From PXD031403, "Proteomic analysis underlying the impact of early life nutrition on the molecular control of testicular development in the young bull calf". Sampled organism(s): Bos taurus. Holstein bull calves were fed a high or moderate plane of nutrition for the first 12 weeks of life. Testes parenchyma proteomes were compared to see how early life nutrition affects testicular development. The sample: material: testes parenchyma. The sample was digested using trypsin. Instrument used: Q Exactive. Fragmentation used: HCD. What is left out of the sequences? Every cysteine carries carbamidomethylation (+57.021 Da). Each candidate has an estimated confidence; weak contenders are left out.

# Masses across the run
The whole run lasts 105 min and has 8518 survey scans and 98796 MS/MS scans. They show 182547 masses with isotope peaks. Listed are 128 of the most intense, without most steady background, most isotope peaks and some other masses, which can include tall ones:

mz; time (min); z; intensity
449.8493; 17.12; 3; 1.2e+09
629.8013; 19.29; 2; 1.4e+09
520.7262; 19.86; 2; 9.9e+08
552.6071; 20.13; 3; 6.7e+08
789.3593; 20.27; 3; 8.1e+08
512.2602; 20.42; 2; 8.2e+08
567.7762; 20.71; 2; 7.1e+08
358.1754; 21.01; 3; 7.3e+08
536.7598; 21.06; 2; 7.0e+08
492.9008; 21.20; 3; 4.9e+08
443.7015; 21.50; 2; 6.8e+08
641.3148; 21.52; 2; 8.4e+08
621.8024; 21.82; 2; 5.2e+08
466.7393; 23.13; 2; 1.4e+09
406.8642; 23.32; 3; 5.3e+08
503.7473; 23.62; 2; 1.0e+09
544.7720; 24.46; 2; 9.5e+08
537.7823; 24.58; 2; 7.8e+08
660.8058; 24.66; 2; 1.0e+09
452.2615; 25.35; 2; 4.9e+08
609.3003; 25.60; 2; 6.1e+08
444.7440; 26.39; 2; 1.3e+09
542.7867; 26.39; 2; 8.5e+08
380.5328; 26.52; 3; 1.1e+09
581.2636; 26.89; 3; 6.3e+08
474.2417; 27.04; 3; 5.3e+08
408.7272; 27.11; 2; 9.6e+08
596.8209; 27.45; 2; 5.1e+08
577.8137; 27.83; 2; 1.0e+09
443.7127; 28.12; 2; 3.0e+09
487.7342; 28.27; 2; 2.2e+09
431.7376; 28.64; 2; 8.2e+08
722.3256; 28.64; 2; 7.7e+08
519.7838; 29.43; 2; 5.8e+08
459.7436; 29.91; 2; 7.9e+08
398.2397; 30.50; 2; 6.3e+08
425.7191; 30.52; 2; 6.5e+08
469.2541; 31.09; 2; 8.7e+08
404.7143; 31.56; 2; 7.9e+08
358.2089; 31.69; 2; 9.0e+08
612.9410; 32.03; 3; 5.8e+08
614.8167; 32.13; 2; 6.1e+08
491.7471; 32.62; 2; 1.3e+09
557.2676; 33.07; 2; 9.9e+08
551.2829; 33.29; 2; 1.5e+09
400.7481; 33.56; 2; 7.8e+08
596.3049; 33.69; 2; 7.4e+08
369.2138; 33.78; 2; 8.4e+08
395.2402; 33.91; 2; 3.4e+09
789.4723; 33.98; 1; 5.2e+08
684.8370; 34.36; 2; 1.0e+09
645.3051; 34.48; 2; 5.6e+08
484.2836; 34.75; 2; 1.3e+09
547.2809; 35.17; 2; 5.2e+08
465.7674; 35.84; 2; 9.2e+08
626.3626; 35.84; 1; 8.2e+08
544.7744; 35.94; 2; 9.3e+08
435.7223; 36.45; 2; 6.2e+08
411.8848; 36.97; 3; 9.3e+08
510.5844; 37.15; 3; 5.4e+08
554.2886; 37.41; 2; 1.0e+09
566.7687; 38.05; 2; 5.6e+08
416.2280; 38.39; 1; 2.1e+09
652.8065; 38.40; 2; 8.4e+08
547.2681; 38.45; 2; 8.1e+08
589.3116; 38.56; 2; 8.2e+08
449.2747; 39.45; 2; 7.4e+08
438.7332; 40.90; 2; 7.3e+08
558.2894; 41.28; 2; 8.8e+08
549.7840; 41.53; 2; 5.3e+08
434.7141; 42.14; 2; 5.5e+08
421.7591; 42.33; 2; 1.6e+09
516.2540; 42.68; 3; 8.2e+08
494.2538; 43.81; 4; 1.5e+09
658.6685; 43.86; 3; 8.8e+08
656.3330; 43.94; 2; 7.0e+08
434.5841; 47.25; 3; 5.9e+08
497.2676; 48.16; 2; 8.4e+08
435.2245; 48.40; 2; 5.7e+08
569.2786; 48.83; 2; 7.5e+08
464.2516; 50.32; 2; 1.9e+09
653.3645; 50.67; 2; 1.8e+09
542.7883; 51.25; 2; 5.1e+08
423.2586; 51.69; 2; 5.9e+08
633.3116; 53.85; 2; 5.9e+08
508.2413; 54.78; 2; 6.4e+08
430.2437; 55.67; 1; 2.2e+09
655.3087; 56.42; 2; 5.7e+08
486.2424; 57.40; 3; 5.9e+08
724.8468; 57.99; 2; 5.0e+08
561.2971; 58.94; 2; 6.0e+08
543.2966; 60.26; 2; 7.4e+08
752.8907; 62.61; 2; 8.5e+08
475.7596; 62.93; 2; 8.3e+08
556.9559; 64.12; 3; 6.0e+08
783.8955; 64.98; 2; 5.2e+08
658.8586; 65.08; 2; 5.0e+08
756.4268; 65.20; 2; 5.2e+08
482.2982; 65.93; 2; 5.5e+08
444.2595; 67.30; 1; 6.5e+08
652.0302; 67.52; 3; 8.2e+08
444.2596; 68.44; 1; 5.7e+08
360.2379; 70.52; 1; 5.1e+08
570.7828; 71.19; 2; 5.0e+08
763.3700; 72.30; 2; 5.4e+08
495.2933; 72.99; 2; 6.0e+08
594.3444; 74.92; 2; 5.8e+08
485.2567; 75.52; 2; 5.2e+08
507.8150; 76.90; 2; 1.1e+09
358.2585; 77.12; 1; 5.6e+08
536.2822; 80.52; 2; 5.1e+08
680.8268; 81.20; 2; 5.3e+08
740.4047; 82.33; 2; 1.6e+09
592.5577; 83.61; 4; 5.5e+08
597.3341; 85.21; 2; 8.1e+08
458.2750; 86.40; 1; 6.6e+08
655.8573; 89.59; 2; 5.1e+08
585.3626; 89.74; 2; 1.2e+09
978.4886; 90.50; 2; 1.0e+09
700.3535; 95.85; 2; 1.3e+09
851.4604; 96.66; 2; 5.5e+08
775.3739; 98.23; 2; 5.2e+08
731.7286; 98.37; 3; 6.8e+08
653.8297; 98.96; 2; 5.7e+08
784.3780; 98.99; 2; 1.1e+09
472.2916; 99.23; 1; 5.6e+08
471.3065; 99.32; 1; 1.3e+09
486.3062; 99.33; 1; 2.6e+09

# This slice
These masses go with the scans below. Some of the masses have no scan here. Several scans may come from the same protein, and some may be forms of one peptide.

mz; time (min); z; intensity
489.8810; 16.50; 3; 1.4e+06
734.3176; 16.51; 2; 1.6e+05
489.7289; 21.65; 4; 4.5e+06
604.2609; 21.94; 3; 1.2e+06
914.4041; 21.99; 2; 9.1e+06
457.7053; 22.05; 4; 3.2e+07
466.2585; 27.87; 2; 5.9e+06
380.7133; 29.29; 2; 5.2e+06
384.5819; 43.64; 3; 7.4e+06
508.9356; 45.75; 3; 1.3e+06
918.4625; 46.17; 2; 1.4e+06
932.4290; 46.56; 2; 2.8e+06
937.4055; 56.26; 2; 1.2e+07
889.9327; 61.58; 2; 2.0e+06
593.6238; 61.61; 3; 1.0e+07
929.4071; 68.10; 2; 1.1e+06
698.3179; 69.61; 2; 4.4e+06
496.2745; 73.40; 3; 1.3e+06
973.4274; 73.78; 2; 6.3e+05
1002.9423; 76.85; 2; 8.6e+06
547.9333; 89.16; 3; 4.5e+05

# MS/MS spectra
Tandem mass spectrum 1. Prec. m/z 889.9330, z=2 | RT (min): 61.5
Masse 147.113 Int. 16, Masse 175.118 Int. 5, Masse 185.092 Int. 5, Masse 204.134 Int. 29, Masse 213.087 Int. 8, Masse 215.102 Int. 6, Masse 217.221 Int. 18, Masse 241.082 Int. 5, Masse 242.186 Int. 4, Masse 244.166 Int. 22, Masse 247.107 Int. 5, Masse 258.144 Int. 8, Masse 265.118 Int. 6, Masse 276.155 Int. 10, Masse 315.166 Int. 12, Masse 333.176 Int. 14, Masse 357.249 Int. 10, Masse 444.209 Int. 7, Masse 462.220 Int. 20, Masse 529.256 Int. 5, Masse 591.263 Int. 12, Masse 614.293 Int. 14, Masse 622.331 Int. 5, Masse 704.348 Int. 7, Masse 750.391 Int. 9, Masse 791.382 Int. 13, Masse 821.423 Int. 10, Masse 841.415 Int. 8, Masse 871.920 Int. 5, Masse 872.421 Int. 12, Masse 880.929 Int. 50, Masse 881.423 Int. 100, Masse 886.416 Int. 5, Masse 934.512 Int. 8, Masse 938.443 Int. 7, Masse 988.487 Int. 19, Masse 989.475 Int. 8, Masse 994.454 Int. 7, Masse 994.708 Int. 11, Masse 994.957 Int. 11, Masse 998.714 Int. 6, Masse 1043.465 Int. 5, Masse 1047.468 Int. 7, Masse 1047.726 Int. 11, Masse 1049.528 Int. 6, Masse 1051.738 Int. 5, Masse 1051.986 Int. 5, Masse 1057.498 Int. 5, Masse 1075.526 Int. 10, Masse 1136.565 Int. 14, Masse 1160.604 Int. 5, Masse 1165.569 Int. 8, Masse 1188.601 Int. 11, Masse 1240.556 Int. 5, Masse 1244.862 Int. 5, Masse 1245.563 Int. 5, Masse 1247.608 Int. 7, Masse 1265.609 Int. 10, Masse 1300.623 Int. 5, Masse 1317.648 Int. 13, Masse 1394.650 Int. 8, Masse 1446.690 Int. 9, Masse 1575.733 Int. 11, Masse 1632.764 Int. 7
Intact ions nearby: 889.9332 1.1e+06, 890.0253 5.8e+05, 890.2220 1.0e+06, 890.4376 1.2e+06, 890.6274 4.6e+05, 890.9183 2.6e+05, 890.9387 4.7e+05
Best hit: QVRDDNLFSLEEEGK
Match confidence: 99%
From: EMD protein (EMD, Q3SX08)
Assigned peaks:
y1+: 147.113
y2+: 204.134
y3-H2O+: 315.166
y3+: 333.176
y4-H2O+: 444.209
y4+: 462.220
b9-H2O++: 529.256
y5+: 591.263
b5+: 614.293
y6+: 704.348
y7+: 791.382
b7+: 841.415
parent-H2O++: 880.929
parent-NH3++: 881.423
y8+: 938.443
b8+: 988.487
b9-H2O+: 1057.498
b9+: 1075.526
a10+: 1160.604
y10+: 1165.569
b10+: 1188.601
b11-NH3+: 1300.623
b11+: 1317.648
b12+: 1446.690
b13+: 1575.733
b14+: 1632.764

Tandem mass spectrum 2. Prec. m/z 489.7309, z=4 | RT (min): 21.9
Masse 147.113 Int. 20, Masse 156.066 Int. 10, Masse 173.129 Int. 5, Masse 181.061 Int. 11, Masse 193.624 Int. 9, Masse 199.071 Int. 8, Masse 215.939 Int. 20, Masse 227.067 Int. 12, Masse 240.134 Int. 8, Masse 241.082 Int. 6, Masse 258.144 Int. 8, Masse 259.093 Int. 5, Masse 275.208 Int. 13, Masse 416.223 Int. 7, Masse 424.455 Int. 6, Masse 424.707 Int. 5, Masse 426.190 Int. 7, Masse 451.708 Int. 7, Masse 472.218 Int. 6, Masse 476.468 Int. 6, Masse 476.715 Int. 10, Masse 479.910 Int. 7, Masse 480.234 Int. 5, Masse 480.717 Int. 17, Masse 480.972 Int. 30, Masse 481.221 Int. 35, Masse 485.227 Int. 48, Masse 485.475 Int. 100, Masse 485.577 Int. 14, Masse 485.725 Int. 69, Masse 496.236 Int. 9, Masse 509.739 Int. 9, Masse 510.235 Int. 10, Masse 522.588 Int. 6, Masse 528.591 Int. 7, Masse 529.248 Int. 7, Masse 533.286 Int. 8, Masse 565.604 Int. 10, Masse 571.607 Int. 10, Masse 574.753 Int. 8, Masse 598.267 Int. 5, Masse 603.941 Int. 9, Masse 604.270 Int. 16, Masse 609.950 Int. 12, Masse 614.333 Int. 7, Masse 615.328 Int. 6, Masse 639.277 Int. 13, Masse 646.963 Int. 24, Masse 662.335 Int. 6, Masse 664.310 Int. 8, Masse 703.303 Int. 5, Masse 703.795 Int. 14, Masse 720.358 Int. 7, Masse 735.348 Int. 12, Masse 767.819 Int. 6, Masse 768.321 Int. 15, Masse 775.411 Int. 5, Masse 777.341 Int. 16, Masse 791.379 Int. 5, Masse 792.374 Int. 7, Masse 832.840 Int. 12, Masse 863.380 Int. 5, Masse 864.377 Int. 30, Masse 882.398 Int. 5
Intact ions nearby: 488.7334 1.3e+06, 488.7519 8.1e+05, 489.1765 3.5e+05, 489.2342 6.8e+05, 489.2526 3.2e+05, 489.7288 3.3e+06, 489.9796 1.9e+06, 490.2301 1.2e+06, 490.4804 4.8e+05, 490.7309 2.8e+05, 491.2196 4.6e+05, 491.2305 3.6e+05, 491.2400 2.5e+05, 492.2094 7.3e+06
Best hit: QDEEQRLHEEEEEKK
Match confidence: 99%
From: Calreticulin (CALR, P52193)
Assigned peaks:
y1+: 147.113
y3-H2O++: 193.624
b2-NH3+: 227.067
EE-H2O internal: 241.082
y4-H2O++: 258.144
EE internal: 259.093
y2+: 275.208
y7-H2O++: 451.708
parent-H2O++++: 485.227
parent-NH3++++: 485.475
y11+++: 485.577
parent-NH3++++ M+1: 485.725
b8-H2O++: 509.739
b8-NH3++: 510.235
y12+++: 528.591
y8++: 529.248
y4+: 533.286
y13+++: 571.607
b9-NH3++: 574.753
b14+++: 603.941
y14+++: 609.950
b10-NH3++: 639.277
y5+: 662.335
b11-H2O++: 703.303
b11-NH3++: 703.795
b12-H2O++: 767.819
b6-H2O+: 768.321
y6+: 791.379
y12++: 792.374
b13-NH3++: 832.840
b7-NH3+: 882.398

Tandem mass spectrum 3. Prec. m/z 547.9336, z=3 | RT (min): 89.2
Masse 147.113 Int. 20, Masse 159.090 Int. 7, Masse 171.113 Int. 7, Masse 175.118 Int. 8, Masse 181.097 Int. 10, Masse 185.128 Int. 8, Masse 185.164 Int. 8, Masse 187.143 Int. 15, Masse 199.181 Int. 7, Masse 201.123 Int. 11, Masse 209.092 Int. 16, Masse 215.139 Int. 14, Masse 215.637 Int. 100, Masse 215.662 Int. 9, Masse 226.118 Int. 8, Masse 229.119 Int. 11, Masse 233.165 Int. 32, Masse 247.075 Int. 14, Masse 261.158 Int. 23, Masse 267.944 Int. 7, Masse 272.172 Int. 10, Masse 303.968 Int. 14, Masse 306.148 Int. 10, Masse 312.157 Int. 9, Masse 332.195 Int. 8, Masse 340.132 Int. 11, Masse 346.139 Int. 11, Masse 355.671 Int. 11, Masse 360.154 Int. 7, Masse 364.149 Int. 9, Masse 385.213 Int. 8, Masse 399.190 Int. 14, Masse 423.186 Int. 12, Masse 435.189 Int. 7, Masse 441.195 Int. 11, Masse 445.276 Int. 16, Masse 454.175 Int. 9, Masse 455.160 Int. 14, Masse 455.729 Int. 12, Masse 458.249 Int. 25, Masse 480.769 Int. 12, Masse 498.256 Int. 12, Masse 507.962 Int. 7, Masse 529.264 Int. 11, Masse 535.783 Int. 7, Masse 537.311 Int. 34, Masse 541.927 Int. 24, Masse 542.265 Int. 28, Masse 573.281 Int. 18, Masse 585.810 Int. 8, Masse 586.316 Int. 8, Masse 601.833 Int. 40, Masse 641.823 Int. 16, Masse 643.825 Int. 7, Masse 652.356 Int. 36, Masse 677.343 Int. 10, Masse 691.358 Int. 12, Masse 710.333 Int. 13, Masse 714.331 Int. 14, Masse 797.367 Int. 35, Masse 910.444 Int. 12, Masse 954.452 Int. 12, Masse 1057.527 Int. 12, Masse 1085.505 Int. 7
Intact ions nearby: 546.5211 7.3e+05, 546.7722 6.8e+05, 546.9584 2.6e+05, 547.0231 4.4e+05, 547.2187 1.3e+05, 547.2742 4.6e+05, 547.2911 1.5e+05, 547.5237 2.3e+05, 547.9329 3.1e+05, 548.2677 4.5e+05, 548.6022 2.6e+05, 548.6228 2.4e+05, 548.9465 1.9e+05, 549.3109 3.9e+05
Best hit: QPMDIFLSHDWPR
Match confidence: 99%
From: Lariat debranching enzyme (DBR1, A5PJS3)
Assigned peaks:
Imm-W: 159.090
y1+: 175.118
b2-NH3+: 209.092
b2+: 226.118
y2+: 272.172
b3-NH3+: 340.132
y5++: 355.671
y6++: 399.190
b4-H2O+: 454.175
b4-NH3+: 455.160
y7++: 455.729
y3+: 458.249
y8++: 529.264
parent-H2O+++: 541.927
parent-H2O+++ M+1: 542.265
y4+: 573.281
y9++: 585.810
y9++ M+1: 586.316
y5+: 710.333
b6-H2O+: 714.331
y6+: 797.367
y7+: 910.444
y8+: 1057.527

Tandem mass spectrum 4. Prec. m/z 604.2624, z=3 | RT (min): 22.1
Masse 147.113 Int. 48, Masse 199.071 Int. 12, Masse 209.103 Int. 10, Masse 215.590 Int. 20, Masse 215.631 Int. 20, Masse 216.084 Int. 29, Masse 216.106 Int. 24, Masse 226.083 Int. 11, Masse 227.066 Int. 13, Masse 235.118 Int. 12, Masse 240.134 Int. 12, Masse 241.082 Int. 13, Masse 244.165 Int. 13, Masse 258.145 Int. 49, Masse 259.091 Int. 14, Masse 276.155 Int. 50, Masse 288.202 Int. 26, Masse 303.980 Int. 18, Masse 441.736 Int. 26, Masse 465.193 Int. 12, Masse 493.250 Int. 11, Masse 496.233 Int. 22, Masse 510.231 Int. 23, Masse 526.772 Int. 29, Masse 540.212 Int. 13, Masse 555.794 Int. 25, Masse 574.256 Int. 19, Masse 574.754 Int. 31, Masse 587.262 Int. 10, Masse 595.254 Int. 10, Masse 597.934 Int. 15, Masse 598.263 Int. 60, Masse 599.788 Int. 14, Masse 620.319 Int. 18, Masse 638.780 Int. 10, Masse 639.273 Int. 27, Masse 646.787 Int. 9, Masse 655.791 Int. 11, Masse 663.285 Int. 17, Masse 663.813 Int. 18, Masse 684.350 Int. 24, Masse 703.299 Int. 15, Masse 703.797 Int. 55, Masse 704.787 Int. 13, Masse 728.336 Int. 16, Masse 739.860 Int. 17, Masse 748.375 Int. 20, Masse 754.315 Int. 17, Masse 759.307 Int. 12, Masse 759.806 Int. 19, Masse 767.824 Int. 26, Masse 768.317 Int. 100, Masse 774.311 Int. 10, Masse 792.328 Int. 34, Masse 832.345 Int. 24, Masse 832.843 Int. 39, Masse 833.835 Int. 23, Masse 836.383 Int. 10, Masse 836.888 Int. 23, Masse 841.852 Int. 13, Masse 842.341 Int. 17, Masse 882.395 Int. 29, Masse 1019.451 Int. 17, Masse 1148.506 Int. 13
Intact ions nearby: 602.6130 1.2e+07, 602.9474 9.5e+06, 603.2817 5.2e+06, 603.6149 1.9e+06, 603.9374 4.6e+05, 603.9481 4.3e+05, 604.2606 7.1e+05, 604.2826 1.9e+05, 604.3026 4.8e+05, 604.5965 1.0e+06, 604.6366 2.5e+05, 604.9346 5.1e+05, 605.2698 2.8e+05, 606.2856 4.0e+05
Best hit: (pyro)-QDEEQRLHEEEEEK
Match confidence: 99%
From: Calreticulin (CALR, P52193)
Assigned peaks:
y1+: 147.113
a2+: 199.071
b2+: 227.066
EE-H2O internal: 241.082
y2-H2O+: 258.145
EE internal: 259.091
y2+: 276.155
y7++: 465.193
b8++: 510.231
b9++: 574.754
parent-H2O+++: 598.263
y9++: 599.788
b10++: 639.273
y5+: 663.285
y10++: 663.813
b11++: 703.797
y11++: 728.336
b12-H2O++: 759.307
b12-NH3++: 759.806
b12++: 768.317
y6-H2O+: 774.311
y6+: 792.328
b13++: 832.843
y13-NH3++: 841.852
b7+: 882.395
b8+: 1019.451
b9+: 1148.506

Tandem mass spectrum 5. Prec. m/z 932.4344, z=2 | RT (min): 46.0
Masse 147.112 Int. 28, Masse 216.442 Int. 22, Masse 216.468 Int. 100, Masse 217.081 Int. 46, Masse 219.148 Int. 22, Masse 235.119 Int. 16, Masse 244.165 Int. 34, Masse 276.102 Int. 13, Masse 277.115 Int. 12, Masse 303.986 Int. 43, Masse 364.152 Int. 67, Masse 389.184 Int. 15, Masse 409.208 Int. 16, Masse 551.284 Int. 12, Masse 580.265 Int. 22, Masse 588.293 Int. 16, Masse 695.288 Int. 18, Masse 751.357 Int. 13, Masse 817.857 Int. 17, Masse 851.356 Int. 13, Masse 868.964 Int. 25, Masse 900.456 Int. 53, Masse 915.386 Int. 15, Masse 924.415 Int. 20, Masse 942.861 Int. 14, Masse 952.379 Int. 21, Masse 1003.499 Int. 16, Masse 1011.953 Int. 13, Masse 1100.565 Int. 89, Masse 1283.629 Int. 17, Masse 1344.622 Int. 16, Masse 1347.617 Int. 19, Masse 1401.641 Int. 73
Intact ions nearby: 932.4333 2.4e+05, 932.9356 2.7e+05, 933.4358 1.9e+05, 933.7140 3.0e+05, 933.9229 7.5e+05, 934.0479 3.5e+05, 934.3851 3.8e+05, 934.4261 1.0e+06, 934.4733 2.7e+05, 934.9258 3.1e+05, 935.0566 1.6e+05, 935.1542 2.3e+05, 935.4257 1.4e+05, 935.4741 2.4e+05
Best hit: SEFVGDEPSNTIESQPK
Match confidence: 99%
From: S-phase cyclin A associated protein in the ER (SCAPER, A0AAA9RVV3)
Assigned peaks:
y1+: 147.112
b2+: 217.081
y2+: 244.165
b3+: 364.152
y5+: 588.293
y9+: 1003.499
y10+: 1100.565
y12+: 1344.622
y13+: 1401.641

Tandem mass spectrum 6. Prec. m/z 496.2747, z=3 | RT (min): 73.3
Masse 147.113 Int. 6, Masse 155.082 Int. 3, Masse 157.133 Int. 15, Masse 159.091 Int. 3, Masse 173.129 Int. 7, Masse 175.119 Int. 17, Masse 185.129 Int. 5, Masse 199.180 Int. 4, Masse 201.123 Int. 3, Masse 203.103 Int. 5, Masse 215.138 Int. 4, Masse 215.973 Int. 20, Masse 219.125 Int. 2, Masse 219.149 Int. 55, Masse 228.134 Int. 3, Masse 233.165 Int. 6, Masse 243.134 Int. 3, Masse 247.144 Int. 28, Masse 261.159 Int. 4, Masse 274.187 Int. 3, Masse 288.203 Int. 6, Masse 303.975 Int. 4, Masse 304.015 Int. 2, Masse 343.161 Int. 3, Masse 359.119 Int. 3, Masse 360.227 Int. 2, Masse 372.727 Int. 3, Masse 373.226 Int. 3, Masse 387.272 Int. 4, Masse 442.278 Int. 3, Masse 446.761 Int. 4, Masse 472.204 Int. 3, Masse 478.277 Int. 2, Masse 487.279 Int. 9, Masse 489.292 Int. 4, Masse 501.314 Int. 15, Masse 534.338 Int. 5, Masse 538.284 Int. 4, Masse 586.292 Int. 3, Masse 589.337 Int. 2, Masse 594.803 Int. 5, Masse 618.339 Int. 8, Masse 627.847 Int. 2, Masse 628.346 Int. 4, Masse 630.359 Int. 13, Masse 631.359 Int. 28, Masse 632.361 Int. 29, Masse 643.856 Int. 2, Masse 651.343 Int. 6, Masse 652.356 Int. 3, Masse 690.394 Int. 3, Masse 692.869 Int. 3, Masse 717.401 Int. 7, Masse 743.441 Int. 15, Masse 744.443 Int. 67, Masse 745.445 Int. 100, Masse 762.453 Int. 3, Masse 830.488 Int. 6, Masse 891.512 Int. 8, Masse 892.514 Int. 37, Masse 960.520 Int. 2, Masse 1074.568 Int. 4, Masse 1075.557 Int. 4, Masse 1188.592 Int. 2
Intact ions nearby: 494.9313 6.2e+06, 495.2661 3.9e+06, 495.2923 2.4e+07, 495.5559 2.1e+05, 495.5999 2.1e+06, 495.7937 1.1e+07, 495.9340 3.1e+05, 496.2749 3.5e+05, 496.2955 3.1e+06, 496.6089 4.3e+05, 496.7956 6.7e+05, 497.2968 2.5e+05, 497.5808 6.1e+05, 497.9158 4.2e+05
Best hit: ALINDELVEWKR at M+1
Match confidence: 90%
From: Signal transducer and activator of transcription (STAT1, A0A3Q1ME65)
Assigned peaks:
a2+: 157.133
Imm-W: 159.091
y1+: 175.119
b2+: 185.129
y3+: 489.292
y9-NH3++: 586.292
y9++: 594.803
y4+: 618.339
y10++: 651.343
y5+: 717.401
y6+: 830.488
y8+: 1074.568
y9+: 1188.592

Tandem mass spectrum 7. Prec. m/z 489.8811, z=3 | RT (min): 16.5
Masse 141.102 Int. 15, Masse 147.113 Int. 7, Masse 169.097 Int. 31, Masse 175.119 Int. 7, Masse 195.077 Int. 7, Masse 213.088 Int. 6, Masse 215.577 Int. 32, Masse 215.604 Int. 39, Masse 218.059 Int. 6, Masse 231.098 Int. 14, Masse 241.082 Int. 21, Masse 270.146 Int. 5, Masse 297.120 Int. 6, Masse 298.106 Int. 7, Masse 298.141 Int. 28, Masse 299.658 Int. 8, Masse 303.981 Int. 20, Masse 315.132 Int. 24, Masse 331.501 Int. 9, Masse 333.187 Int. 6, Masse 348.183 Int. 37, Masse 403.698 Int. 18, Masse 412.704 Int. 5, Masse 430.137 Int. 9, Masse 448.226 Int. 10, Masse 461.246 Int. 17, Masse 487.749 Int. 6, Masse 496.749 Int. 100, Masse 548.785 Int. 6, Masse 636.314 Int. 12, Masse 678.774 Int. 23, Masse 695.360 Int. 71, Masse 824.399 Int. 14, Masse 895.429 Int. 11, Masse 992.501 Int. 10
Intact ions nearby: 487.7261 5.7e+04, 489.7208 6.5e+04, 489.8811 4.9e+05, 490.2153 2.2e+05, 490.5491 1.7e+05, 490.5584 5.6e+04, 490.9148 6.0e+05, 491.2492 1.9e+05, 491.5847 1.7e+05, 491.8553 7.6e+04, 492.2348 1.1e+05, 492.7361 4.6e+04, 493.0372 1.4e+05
Best hit: EEGCPAEPHQASR
Match confidence: 99%
From: Biotinidase (BTD, A6QQ07)
Assigned peaks:
PA-CO internal: 141.102
PA internal: 169.097
y1+: 175.119
GC internal: 218.059
a2+: 231.098
b2-H2O+: 241.082
b3-H2O+: 298.106
PAE internal: 298.141
y5++: 299.658
y3+: 333.187
y6++: 348.183
y7-H2O++: 403.698
y7++: 412.704
y8++: 448.226
y4+: 461.246
y9-H2O++: 487.749
y9++: 496.749
y6+: 695.360
y7+: 824.399
y8+: 895.429
y9+: 992.501

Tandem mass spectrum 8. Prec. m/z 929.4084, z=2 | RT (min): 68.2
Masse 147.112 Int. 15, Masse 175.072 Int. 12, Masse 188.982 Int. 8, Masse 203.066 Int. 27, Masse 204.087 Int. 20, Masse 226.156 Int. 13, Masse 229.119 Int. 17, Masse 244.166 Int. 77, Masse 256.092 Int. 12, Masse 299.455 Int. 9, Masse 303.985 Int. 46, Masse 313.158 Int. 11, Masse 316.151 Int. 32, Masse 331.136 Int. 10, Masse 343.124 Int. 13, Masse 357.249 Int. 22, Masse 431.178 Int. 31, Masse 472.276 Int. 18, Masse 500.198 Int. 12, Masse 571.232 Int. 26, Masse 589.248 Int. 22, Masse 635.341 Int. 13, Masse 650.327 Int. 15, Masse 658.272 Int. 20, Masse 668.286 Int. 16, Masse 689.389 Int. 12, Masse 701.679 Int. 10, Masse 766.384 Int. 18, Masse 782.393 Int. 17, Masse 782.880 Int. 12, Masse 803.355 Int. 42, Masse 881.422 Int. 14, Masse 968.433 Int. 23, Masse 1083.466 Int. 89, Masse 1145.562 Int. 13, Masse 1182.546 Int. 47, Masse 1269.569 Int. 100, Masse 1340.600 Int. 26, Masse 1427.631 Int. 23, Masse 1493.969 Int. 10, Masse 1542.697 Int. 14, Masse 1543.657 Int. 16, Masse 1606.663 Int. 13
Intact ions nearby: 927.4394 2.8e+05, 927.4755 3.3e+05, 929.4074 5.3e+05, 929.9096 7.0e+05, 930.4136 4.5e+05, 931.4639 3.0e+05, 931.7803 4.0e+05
Best hit: SDLDSASVDSDMYDLPK
Match confidence: 99%
From: EMD protein (EMD, Q3SX08)
Assigned peaks:
y1+: 147.112
a2+: 175.072
b2+: 203.066
y2-H2O+: 226.156
DL internal: 229.119
y2+: 244.166
b3+: 316.151
y3+: 357.249
b4+: 431.178
y4+: 472.276
b5-H2O+: 500.198
b6-H2O+: 571.232
b6+: 589.248
y5+: 635.341
b7-H2O+: 658.272
y6+: 766.384
y8+: 968.433
y9+: 1083.466
y10+: 1182.546
y11+: 1269.569
y12+: 1340.600
y13+: 1427.631

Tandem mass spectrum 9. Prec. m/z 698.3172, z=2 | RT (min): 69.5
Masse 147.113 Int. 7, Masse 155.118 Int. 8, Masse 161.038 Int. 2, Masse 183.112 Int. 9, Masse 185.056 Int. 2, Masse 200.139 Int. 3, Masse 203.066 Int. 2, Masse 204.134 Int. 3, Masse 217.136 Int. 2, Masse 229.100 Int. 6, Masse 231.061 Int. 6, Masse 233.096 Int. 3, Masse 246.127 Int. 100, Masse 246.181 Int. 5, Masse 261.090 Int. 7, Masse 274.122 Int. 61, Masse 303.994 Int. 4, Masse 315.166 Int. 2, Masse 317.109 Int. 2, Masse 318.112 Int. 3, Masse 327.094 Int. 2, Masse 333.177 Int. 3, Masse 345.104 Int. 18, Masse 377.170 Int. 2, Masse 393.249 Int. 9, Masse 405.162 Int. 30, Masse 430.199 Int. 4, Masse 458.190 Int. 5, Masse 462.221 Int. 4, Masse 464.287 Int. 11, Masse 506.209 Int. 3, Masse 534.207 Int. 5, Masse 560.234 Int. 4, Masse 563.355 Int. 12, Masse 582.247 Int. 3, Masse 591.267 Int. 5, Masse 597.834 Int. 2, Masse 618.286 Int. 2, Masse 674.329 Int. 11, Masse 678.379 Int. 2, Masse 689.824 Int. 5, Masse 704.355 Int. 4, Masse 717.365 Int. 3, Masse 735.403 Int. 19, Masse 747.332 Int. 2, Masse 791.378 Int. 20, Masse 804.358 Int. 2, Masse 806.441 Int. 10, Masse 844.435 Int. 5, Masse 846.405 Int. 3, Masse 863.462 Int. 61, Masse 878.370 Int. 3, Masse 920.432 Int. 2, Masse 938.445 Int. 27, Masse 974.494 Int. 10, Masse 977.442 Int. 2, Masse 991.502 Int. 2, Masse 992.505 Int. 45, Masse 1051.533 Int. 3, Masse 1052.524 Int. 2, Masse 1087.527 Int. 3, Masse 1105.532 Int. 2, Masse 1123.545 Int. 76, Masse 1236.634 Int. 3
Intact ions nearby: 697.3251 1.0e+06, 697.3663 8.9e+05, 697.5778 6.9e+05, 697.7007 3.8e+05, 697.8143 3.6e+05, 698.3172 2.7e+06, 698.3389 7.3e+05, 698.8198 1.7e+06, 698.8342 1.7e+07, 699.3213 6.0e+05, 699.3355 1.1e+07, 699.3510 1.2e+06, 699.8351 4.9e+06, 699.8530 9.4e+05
Compared with scan 1, this peptide measures about 383.23 Da lighter. The peaks in common include scan 1's y1+, y2+, y3+, y4+, y5+, y6+, y7+ and y8+. Moved by the same mass: scan 1's b5+ to 231.061 (b2+ here), b7+ to 458.190 (b4+ here).
Best hit: DDNLFSLEEEGK
Match confidence: 99%
From: EMD protein (EMD, Q3SX08)
Assigned peaks:
y1+: 147.113
a2+: 203.066
y2+: 204.134
b2+: 231.061
y3-H2O+: 315.166
a3+: 317.109
b3-H2O+: 327.094
y3+: 333.177
b3+: 345.104
b4+: 458.190
y4+: 462.221
y5+: 591.267
y6+: 704.355
y7+: 791.378
y8-H2O+: 920.432
y8+: 938.445
y9+: 1051.533
Likely also present: CLMEGAGDVAFVK (2+, m/z 698.83): y2+ 246.181, b2+ 274.122, y3+ 393.249, b3+ 405.162, y4+ 464.287, b4+ 534.207, y5+ 563.355, y6+ 678.379, y7+ 735.403, y8+ 806.441, y9+ 863.462, y10+ 992.505, y11+ 1123.545, y12+ 1236.634

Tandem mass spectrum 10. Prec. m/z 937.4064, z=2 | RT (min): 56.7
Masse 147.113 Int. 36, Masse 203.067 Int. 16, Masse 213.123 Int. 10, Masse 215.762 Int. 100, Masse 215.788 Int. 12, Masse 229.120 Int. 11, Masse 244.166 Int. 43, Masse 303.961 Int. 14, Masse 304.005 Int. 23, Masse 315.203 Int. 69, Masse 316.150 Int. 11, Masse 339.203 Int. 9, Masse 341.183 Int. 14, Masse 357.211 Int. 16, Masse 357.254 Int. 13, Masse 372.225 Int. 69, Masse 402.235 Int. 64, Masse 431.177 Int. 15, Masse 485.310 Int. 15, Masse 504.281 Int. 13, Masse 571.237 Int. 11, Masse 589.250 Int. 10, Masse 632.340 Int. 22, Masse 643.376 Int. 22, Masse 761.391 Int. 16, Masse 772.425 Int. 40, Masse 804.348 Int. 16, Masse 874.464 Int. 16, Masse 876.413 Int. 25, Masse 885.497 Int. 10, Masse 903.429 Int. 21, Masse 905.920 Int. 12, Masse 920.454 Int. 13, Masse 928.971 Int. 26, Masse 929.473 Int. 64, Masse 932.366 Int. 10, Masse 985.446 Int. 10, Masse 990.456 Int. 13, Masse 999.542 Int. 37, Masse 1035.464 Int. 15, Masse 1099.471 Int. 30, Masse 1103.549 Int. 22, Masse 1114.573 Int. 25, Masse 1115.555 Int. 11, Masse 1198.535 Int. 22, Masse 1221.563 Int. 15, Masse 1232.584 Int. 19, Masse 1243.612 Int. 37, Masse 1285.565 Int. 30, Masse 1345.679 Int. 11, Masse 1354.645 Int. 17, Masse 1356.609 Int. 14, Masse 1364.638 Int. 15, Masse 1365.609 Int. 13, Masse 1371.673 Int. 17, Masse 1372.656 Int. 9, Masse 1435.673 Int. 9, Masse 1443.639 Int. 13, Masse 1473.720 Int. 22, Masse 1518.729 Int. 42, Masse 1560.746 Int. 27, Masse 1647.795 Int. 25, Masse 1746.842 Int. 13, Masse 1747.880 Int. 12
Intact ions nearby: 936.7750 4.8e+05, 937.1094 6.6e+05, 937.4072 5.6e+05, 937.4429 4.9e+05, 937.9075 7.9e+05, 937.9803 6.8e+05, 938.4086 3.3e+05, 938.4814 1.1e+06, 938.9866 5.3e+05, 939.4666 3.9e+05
Compared with scan 8, the neutral mass is about 16.00 Da heavier. Recurring here: scan 8's b2+, b3+, b4+, b6+, y1+, y2+ and y3+. Shifted by that mass: scan 8's y9+ to 1099.471, y10+ to 1198.535, y11+ to 1285.565, y12+ to 1356.609, y13+ to 1443.639.
Best hit: SDLDSASVDSDM(ox)YDLPK
Match confidence: 99%
From: EMD protein (EMD, Q3SX08)
Assigned peaks:
y1+: 147.113
b2+: 203.067
y2+: 244.166
b3+: 316.150
y3+: 357.254
b4+: 431.177
b6-H2O+: 571.237
b6+: 589.250
y9-CH4SO+: 1035.464
y9+: 1099.471
y10+: 1198.535
y11-CH4SO+: 1221.563
y11+: 1285.565
y12+: 1356.609
y13+: 1443.639

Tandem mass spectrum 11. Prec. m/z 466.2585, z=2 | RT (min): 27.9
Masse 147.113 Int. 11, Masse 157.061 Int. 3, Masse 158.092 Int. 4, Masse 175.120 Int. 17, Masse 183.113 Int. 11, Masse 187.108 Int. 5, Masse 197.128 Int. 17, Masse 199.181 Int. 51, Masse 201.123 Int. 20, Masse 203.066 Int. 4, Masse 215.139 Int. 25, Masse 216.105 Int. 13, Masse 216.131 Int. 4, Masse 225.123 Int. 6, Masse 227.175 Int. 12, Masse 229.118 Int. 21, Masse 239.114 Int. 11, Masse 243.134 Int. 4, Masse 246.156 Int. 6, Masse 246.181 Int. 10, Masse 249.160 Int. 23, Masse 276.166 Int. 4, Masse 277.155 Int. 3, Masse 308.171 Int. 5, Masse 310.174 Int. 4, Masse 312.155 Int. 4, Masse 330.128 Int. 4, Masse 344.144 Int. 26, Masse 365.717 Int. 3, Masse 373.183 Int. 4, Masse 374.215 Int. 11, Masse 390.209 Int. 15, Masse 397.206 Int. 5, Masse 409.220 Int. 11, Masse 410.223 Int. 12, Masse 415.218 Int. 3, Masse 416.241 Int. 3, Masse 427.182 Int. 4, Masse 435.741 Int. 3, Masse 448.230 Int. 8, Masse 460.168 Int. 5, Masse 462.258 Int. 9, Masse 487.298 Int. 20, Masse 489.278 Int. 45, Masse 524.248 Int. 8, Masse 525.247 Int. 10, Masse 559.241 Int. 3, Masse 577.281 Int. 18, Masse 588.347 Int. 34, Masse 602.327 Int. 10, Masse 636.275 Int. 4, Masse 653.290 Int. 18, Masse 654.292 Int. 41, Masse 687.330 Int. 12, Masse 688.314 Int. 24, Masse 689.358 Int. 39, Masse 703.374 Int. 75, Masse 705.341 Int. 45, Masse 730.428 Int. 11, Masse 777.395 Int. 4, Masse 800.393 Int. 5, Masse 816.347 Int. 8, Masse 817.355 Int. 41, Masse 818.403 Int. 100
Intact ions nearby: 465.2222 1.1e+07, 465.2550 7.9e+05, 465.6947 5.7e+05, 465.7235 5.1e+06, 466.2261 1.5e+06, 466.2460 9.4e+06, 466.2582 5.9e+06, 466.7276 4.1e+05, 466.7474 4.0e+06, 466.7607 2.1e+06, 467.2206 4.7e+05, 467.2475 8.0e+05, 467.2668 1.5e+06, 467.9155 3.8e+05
Best hit: LLQDSEVK
Match confidence: 99%
From: Biotinidase (BTD, A6QQ07)
Assigned peaks:
y1+: 147.113
a2+: 199.181
b2+: 227.175
y2+: 246.181
y4+: 462.258
y5+: 577.281
y6-H2O+: 687.330
y6-NH3+: 688.314
y6+: 705.341
Likely also present: IDDVVNTR (2+, m/z 466.25): y1+ 175.120, b2+ 229.118, y2+ 276.166, b3+ 344.144, y3+ 390.209, y4+ 489.278, y5+ 588.347, y6+ 703.374, y7+ 818.403

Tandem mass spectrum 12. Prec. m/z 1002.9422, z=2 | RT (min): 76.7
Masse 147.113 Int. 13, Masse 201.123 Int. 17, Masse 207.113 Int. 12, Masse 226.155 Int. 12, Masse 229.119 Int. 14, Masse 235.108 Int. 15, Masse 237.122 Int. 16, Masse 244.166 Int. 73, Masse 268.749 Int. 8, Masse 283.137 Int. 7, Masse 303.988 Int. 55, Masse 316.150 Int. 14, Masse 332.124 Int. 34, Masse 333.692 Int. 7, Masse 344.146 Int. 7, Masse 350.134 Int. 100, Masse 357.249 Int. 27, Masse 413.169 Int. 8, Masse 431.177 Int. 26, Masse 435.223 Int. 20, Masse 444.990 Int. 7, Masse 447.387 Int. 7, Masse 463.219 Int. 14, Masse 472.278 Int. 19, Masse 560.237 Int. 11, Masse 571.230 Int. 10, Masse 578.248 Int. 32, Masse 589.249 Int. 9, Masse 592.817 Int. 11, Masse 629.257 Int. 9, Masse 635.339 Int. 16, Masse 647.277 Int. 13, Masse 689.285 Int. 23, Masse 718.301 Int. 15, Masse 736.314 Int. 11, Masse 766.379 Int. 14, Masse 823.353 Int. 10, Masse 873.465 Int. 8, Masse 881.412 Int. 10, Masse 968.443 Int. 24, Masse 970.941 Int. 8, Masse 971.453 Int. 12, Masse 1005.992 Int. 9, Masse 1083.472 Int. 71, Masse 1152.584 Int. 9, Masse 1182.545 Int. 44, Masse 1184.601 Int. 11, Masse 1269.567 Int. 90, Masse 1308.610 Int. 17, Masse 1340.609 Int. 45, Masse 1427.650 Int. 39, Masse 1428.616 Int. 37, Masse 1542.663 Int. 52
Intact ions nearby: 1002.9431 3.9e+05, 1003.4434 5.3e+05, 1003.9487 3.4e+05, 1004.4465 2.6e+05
Against scan 8, the neutral mass is about 147.07 Da heavier. The peaks in common include that scan's y5+, y6+, y8+, y9+, y10+, y11+, y12+ and y13+. Shifted by that mass: scan 8's b2+ to 350.134 (b3+ here), b3+ to 463.219 (b4+ here), b4+ to 578.248 (b5+ here), b6+ to 736.314 (b7+ here).
Best hit: FSDLDSASVDSDMYDLPK
Match confidence: 99%
From: EMD protein (EMD, Q3SX08)
Assigned peaks:
y1+: 147.113
DL-CO internal: 201.123
a2+: 207.113
y2-H2O+: 226.155
DL internal: 229.119
b2+: 235.108
y2+: 244.166
SDL internal: 316.150
b3-H2O+: 332.124
DLD internal: 344.146
b3+: 350.134
y3+: 357.249
SDLD internal: 431.177
a4+: 435.223
b4+: 463.219
y4+: 472.278
b5-H2O+: 560.237
b5+: 578.248
y5+: 635.339
b6-H2O+: 647.277
b7-H2O+: 718.301
b7+: 736.314
y6+: 766.379
b8+: 823.353
y7+: 881.412
y8+: 968.443
y9+: 1083.472
y10+: 1182.545
y11+: 1269.567
y12+: 1340.609
y13+: 1427.650
y14+: 1542.663

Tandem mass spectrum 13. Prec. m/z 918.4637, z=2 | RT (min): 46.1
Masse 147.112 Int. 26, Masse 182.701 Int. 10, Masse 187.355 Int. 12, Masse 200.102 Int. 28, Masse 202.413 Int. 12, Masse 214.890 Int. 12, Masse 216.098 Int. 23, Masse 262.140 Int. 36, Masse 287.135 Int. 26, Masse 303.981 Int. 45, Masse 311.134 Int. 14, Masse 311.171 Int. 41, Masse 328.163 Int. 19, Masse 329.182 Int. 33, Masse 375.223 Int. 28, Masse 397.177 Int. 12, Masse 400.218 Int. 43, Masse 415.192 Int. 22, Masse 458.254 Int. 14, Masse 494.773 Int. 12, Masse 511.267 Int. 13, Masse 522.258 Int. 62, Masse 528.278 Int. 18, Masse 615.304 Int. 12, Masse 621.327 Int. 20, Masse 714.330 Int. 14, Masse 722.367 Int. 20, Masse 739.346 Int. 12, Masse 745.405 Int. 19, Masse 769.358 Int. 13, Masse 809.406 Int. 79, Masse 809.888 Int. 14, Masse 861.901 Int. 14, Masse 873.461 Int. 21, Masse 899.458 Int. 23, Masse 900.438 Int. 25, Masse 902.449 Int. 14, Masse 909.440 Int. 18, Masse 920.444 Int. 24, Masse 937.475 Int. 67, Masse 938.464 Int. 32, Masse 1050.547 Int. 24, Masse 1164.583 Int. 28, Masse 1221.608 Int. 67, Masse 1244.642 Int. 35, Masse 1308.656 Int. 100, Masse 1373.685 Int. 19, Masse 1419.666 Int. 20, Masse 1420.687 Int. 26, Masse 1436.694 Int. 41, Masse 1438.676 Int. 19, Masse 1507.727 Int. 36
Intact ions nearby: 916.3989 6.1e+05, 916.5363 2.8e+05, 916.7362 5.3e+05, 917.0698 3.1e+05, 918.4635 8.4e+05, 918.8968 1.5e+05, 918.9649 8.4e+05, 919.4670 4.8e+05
Best hit: ISQAQSGNIQSTVM(ox)LDK
Match confidence: 99%
From: Signal transducer and activator of transcription (STAT1, A0A3Q1ME65)
Assigned peaks:
y1+: 147.112
QA internal: 200.102
SQ internal: 216.098
y2+: 262.140
SQA internal: 287.135
b3-H2O+: 311.171
QAQ internal: 328.163
b3+: 329.182
y3+: 375.223
b4+: 400.218
SQAQ internal: 415.192
y4+: 522.258
b5+: 528.278
b6+: 615.304
y5+: 621.327
y6+: 722.367
y7-CH4SO+: 745.405
b8-NH3+: 769.358
y7+: 809.406
y15-NH3++: 809.888
y8-CH4SO+: 873.461
b9+: 899.458
y8-NH3+: 920.444
y8+: 937.475
y9+: 1050.547
y10+: 1164.583
y11+: 1221.608
y12-CH4SO+: 1244.642
y12+: 1308.656
y13-NH3+: 1419.666
y13+: 1436.694
y14+: 1507.727

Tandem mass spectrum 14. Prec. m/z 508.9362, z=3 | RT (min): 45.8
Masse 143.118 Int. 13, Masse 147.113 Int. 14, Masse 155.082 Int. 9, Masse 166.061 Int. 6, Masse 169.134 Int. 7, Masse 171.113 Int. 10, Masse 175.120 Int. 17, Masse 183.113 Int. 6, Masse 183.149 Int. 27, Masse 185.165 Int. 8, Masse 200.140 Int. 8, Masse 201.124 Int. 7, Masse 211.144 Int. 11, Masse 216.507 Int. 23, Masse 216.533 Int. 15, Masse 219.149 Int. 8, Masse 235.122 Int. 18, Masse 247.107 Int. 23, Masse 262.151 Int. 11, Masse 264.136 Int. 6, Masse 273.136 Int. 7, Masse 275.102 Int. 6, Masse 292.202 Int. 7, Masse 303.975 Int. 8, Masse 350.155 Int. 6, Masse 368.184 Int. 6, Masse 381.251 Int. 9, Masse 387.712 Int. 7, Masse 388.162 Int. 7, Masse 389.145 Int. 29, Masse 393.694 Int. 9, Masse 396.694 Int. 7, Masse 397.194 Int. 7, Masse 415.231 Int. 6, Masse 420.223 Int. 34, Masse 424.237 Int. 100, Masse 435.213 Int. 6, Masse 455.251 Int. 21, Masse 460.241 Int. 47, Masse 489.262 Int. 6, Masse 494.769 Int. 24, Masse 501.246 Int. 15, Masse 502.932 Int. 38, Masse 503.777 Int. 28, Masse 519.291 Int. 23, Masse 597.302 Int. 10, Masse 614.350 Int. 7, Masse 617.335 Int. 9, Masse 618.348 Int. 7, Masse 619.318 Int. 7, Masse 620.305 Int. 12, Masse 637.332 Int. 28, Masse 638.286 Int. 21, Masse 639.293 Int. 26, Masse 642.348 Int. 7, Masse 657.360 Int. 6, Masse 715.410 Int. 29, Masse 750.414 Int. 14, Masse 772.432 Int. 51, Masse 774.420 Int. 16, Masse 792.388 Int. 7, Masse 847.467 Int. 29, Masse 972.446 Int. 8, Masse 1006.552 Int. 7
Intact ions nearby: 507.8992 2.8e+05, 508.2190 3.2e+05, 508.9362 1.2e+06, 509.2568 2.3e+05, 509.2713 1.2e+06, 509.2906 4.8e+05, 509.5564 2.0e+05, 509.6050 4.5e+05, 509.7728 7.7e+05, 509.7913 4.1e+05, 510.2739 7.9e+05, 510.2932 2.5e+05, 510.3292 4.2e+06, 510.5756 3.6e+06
Best hit: QYNIPHGPVVGSTR
Match confidence: 99%
From: EMD protein (EMD, Q3SX08)
Assigned peaks:
y1+: 175.120
a2+: 264.136
b2-NH3+: 275.102
b6-H2O++: 368.184
b3-H2O+: 388.162
b3-NH3+: 389.145
b7-H2O++: 396.694
y4+: 420.223
y9++: 455.251
y10-H2O++: 494.769
b4-H2O+: 501.246
parent-H2O+++: 502.932
y10++: 503.777
y5+: 519.291
y12++: 617.335
y6+: 618.348
y7+: 715.410
y8+: 772.432
b7-H2O+: 792.388
y10+: 1006.552

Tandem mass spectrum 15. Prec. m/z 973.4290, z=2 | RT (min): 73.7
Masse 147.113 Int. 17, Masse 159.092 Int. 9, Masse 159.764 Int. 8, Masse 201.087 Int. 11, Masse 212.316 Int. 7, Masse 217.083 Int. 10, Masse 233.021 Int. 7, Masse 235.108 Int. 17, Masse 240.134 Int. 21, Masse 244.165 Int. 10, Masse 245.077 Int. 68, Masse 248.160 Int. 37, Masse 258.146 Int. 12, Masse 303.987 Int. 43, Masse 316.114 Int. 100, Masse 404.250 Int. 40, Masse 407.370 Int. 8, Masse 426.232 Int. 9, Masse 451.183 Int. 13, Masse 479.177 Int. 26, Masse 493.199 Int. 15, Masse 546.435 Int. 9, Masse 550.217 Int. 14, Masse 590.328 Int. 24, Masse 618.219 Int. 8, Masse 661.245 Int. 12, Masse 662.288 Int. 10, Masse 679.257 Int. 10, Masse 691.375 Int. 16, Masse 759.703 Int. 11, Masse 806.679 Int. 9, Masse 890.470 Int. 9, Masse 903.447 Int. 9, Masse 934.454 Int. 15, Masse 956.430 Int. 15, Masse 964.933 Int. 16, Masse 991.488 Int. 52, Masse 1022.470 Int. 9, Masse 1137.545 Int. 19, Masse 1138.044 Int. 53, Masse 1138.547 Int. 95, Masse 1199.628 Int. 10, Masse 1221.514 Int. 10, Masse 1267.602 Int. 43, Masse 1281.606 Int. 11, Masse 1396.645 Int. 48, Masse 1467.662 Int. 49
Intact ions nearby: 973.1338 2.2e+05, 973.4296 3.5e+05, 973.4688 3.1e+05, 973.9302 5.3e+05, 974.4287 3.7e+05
Best hit: DEAYAEEFGNETWGVTK
Match confidence: 99%
From: Calreticulin (CALR, P52193)
Assigned peaks:
y1+: 147.113
Imm-W: 159.092
EA internal: 201.087
a2+: 217.083
AY internal: 235.108
GVT-H2O internal: 240.134
b2+: 245.077
y2+: 248.160
GVT internal: 258.146
b3+: 316.114
y4+: 404.250
a4+: 451.183
b4+: 479.177
b5+: 550.217
y5+: 590.328
b6-H2O+: 661.245
b6+: 679.257
y6+: 691.375
y8+: 934.454
y9+: 991.488
y10+: 1138.547
y11+: 1267.602
y12+: 1396.645
y13+: 1467.662

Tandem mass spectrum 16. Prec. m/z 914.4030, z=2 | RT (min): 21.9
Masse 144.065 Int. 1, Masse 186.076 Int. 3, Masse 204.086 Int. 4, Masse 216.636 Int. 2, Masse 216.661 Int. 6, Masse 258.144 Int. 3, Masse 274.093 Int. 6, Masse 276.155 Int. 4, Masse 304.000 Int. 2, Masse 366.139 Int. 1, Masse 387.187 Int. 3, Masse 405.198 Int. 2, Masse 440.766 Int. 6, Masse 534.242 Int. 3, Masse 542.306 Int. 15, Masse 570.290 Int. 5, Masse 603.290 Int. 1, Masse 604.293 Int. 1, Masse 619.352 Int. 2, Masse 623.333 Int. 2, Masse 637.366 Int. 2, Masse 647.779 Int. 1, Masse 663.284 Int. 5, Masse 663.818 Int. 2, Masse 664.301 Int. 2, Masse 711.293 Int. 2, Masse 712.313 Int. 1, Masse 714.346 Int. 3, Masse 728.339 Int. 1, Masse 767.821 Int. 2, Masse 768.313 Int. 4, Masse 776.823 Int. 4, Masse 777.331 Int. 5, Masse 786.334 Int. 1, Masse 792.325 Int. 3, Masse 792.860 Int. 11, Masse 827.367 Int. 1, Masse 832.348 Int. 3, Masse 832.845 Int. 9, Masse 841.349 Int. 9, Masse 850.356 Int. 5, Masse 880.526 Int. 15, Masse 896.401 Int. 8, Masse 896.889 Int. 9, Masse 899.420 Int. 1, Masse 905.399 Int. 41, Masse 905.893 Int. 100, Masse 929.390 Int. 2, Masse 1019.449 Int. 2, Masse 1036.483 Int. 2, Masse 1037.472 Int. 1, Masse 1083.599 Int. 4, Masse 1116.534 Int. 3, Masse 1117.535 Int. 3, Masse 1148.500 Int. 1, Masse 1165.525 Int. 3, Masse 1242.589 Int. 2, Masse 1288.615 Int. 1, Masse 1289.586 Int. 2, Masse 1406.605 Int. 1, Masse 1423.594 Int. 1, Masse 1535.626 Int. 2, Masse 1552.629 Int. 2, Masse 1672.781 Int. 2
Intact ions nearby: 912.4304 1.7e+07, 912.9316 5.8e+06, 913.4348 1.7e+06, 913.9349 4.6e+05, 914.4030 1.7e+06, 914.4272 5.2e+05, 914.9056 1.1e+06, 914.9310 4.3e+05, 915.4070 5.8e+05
Relative to scan 4, this peptide measures about 17.03 Da heavier. Shared peaks include that scan's y2+, y5+, y6+, y10++ and y11++. Shifted by that mass, divided by the ion's charge: that scan's b7+ to 899.420, b8+ to 1036.483, b9+ to 1165.525, b10++ to 647.779, b11++ to 712.313.
Best hit: QDEEQRLHEEEEEK
Match confidence: 99%
From: Calreticulin (CALR, P52193)
Assigned peaks:
y2-H2O+: 258.144
y2+: 276.155
y3-H2O+: 387.187
y3+: 405.198
y4+: 534.242
b10++: 647.779
y5+: 663.284
y10++: 663.818
b11++: 712.313
y11++: 728.339
b12-H2O++: 767.821
b6-H2O+: 768.313
b12++: 776.823
b12++ M+1: 777.331
b6+: 786.334
y6+: 792.325
y12++: 792.860
b13-H2O++: 832.348
b13-NH3++: 832.845
b13++: 841.349
b7+: 899.420
parent-H2O++: 905.399
parent-NH3++: 905.893
y7+: 929.390
b8-NH3+: 1019.449
b8+: 1036.483
b9-NH3+: 1148.500
b9+: 1165.525
b11-NH3+: 1406.605
b11+: 1423.594
b12-NH3+: 1535.626
b12+: 1552.629

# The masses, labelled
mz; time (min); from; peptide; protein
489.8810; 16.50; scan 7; EEGCPAEPHQASR; BTD
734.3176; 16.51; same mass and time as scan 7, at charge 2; EEGCPAEPHQASR; BTD
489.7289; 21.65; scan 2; QDEEQRLHEEEEEKK; CALR
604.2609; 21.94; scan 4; (pyro)-QDEEQRLHEEEEEK; CALR
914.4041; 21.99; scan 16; QDEEQRLHEEEEEK; CALR
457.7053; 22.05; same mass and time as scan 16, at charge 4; QDEEQRLHEEEEEK; CALR
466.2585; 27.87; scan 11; LLQDSEVK; BTD
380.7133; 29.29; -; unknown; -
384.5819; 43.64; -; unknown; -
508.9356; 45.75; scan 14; QYNIPHGPVVGSTR; EMD
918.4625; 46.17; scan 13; ISQAQSGNIQSTVM(ox)LDK; STAT1
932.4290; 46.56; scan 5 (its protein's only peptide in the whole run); SEFVGDEPSNTIESQPK; SCAPER (rests on one peptide)
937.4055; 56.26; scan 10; SDLDSASVDSDM(ox)YDLPK; EMD
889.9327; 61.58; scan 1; QVRDDNLFSLEEEGK; EMD
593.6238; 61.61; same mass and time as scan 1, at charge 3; QVRDDNLFSLEEEGK; EMD
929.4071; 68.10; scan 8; SDLDSASVDSDMYDLPK; EMD
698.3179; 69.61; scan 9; DDNLFSLEEEGK; EMD
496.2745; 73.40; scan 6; ALINDELVEWKR at M+1; STAT1
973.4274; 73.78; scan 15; DEAYAEEFGNETWGVTK; CALR
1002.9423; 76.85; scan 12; FSDLDSASVDSDMYDLPK; EMD
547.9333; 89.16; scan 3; QPMDIFLSHDWPR; DBR1

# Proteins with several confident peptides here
- Scans 1, 8, 9, 10, 12 and 14: 5 peptides of EMD protein (EMD, Q3SX08). These scans cover residues 18-31, 62-79 and 134-148 of its 261 residues.
- Scans 2, 4, 15 and 16: 3 peptides of Calreticulin (CALR, P52193). These scans cover residues 335-351 and 361-375 of its 417 residues.
- Scans 6 and 13: 2 peptides of Signal transducer and activator of transcription (STAT1, A0A3Q1ME65). These scans cover residues 190-206 and 298-309 of its 817 residues.
- Scans 7 and 11: 2 peptides of Biotinidase (BTD, A6QQ07). These scans cover residues 27-39 and 239-246 of its 525 residues.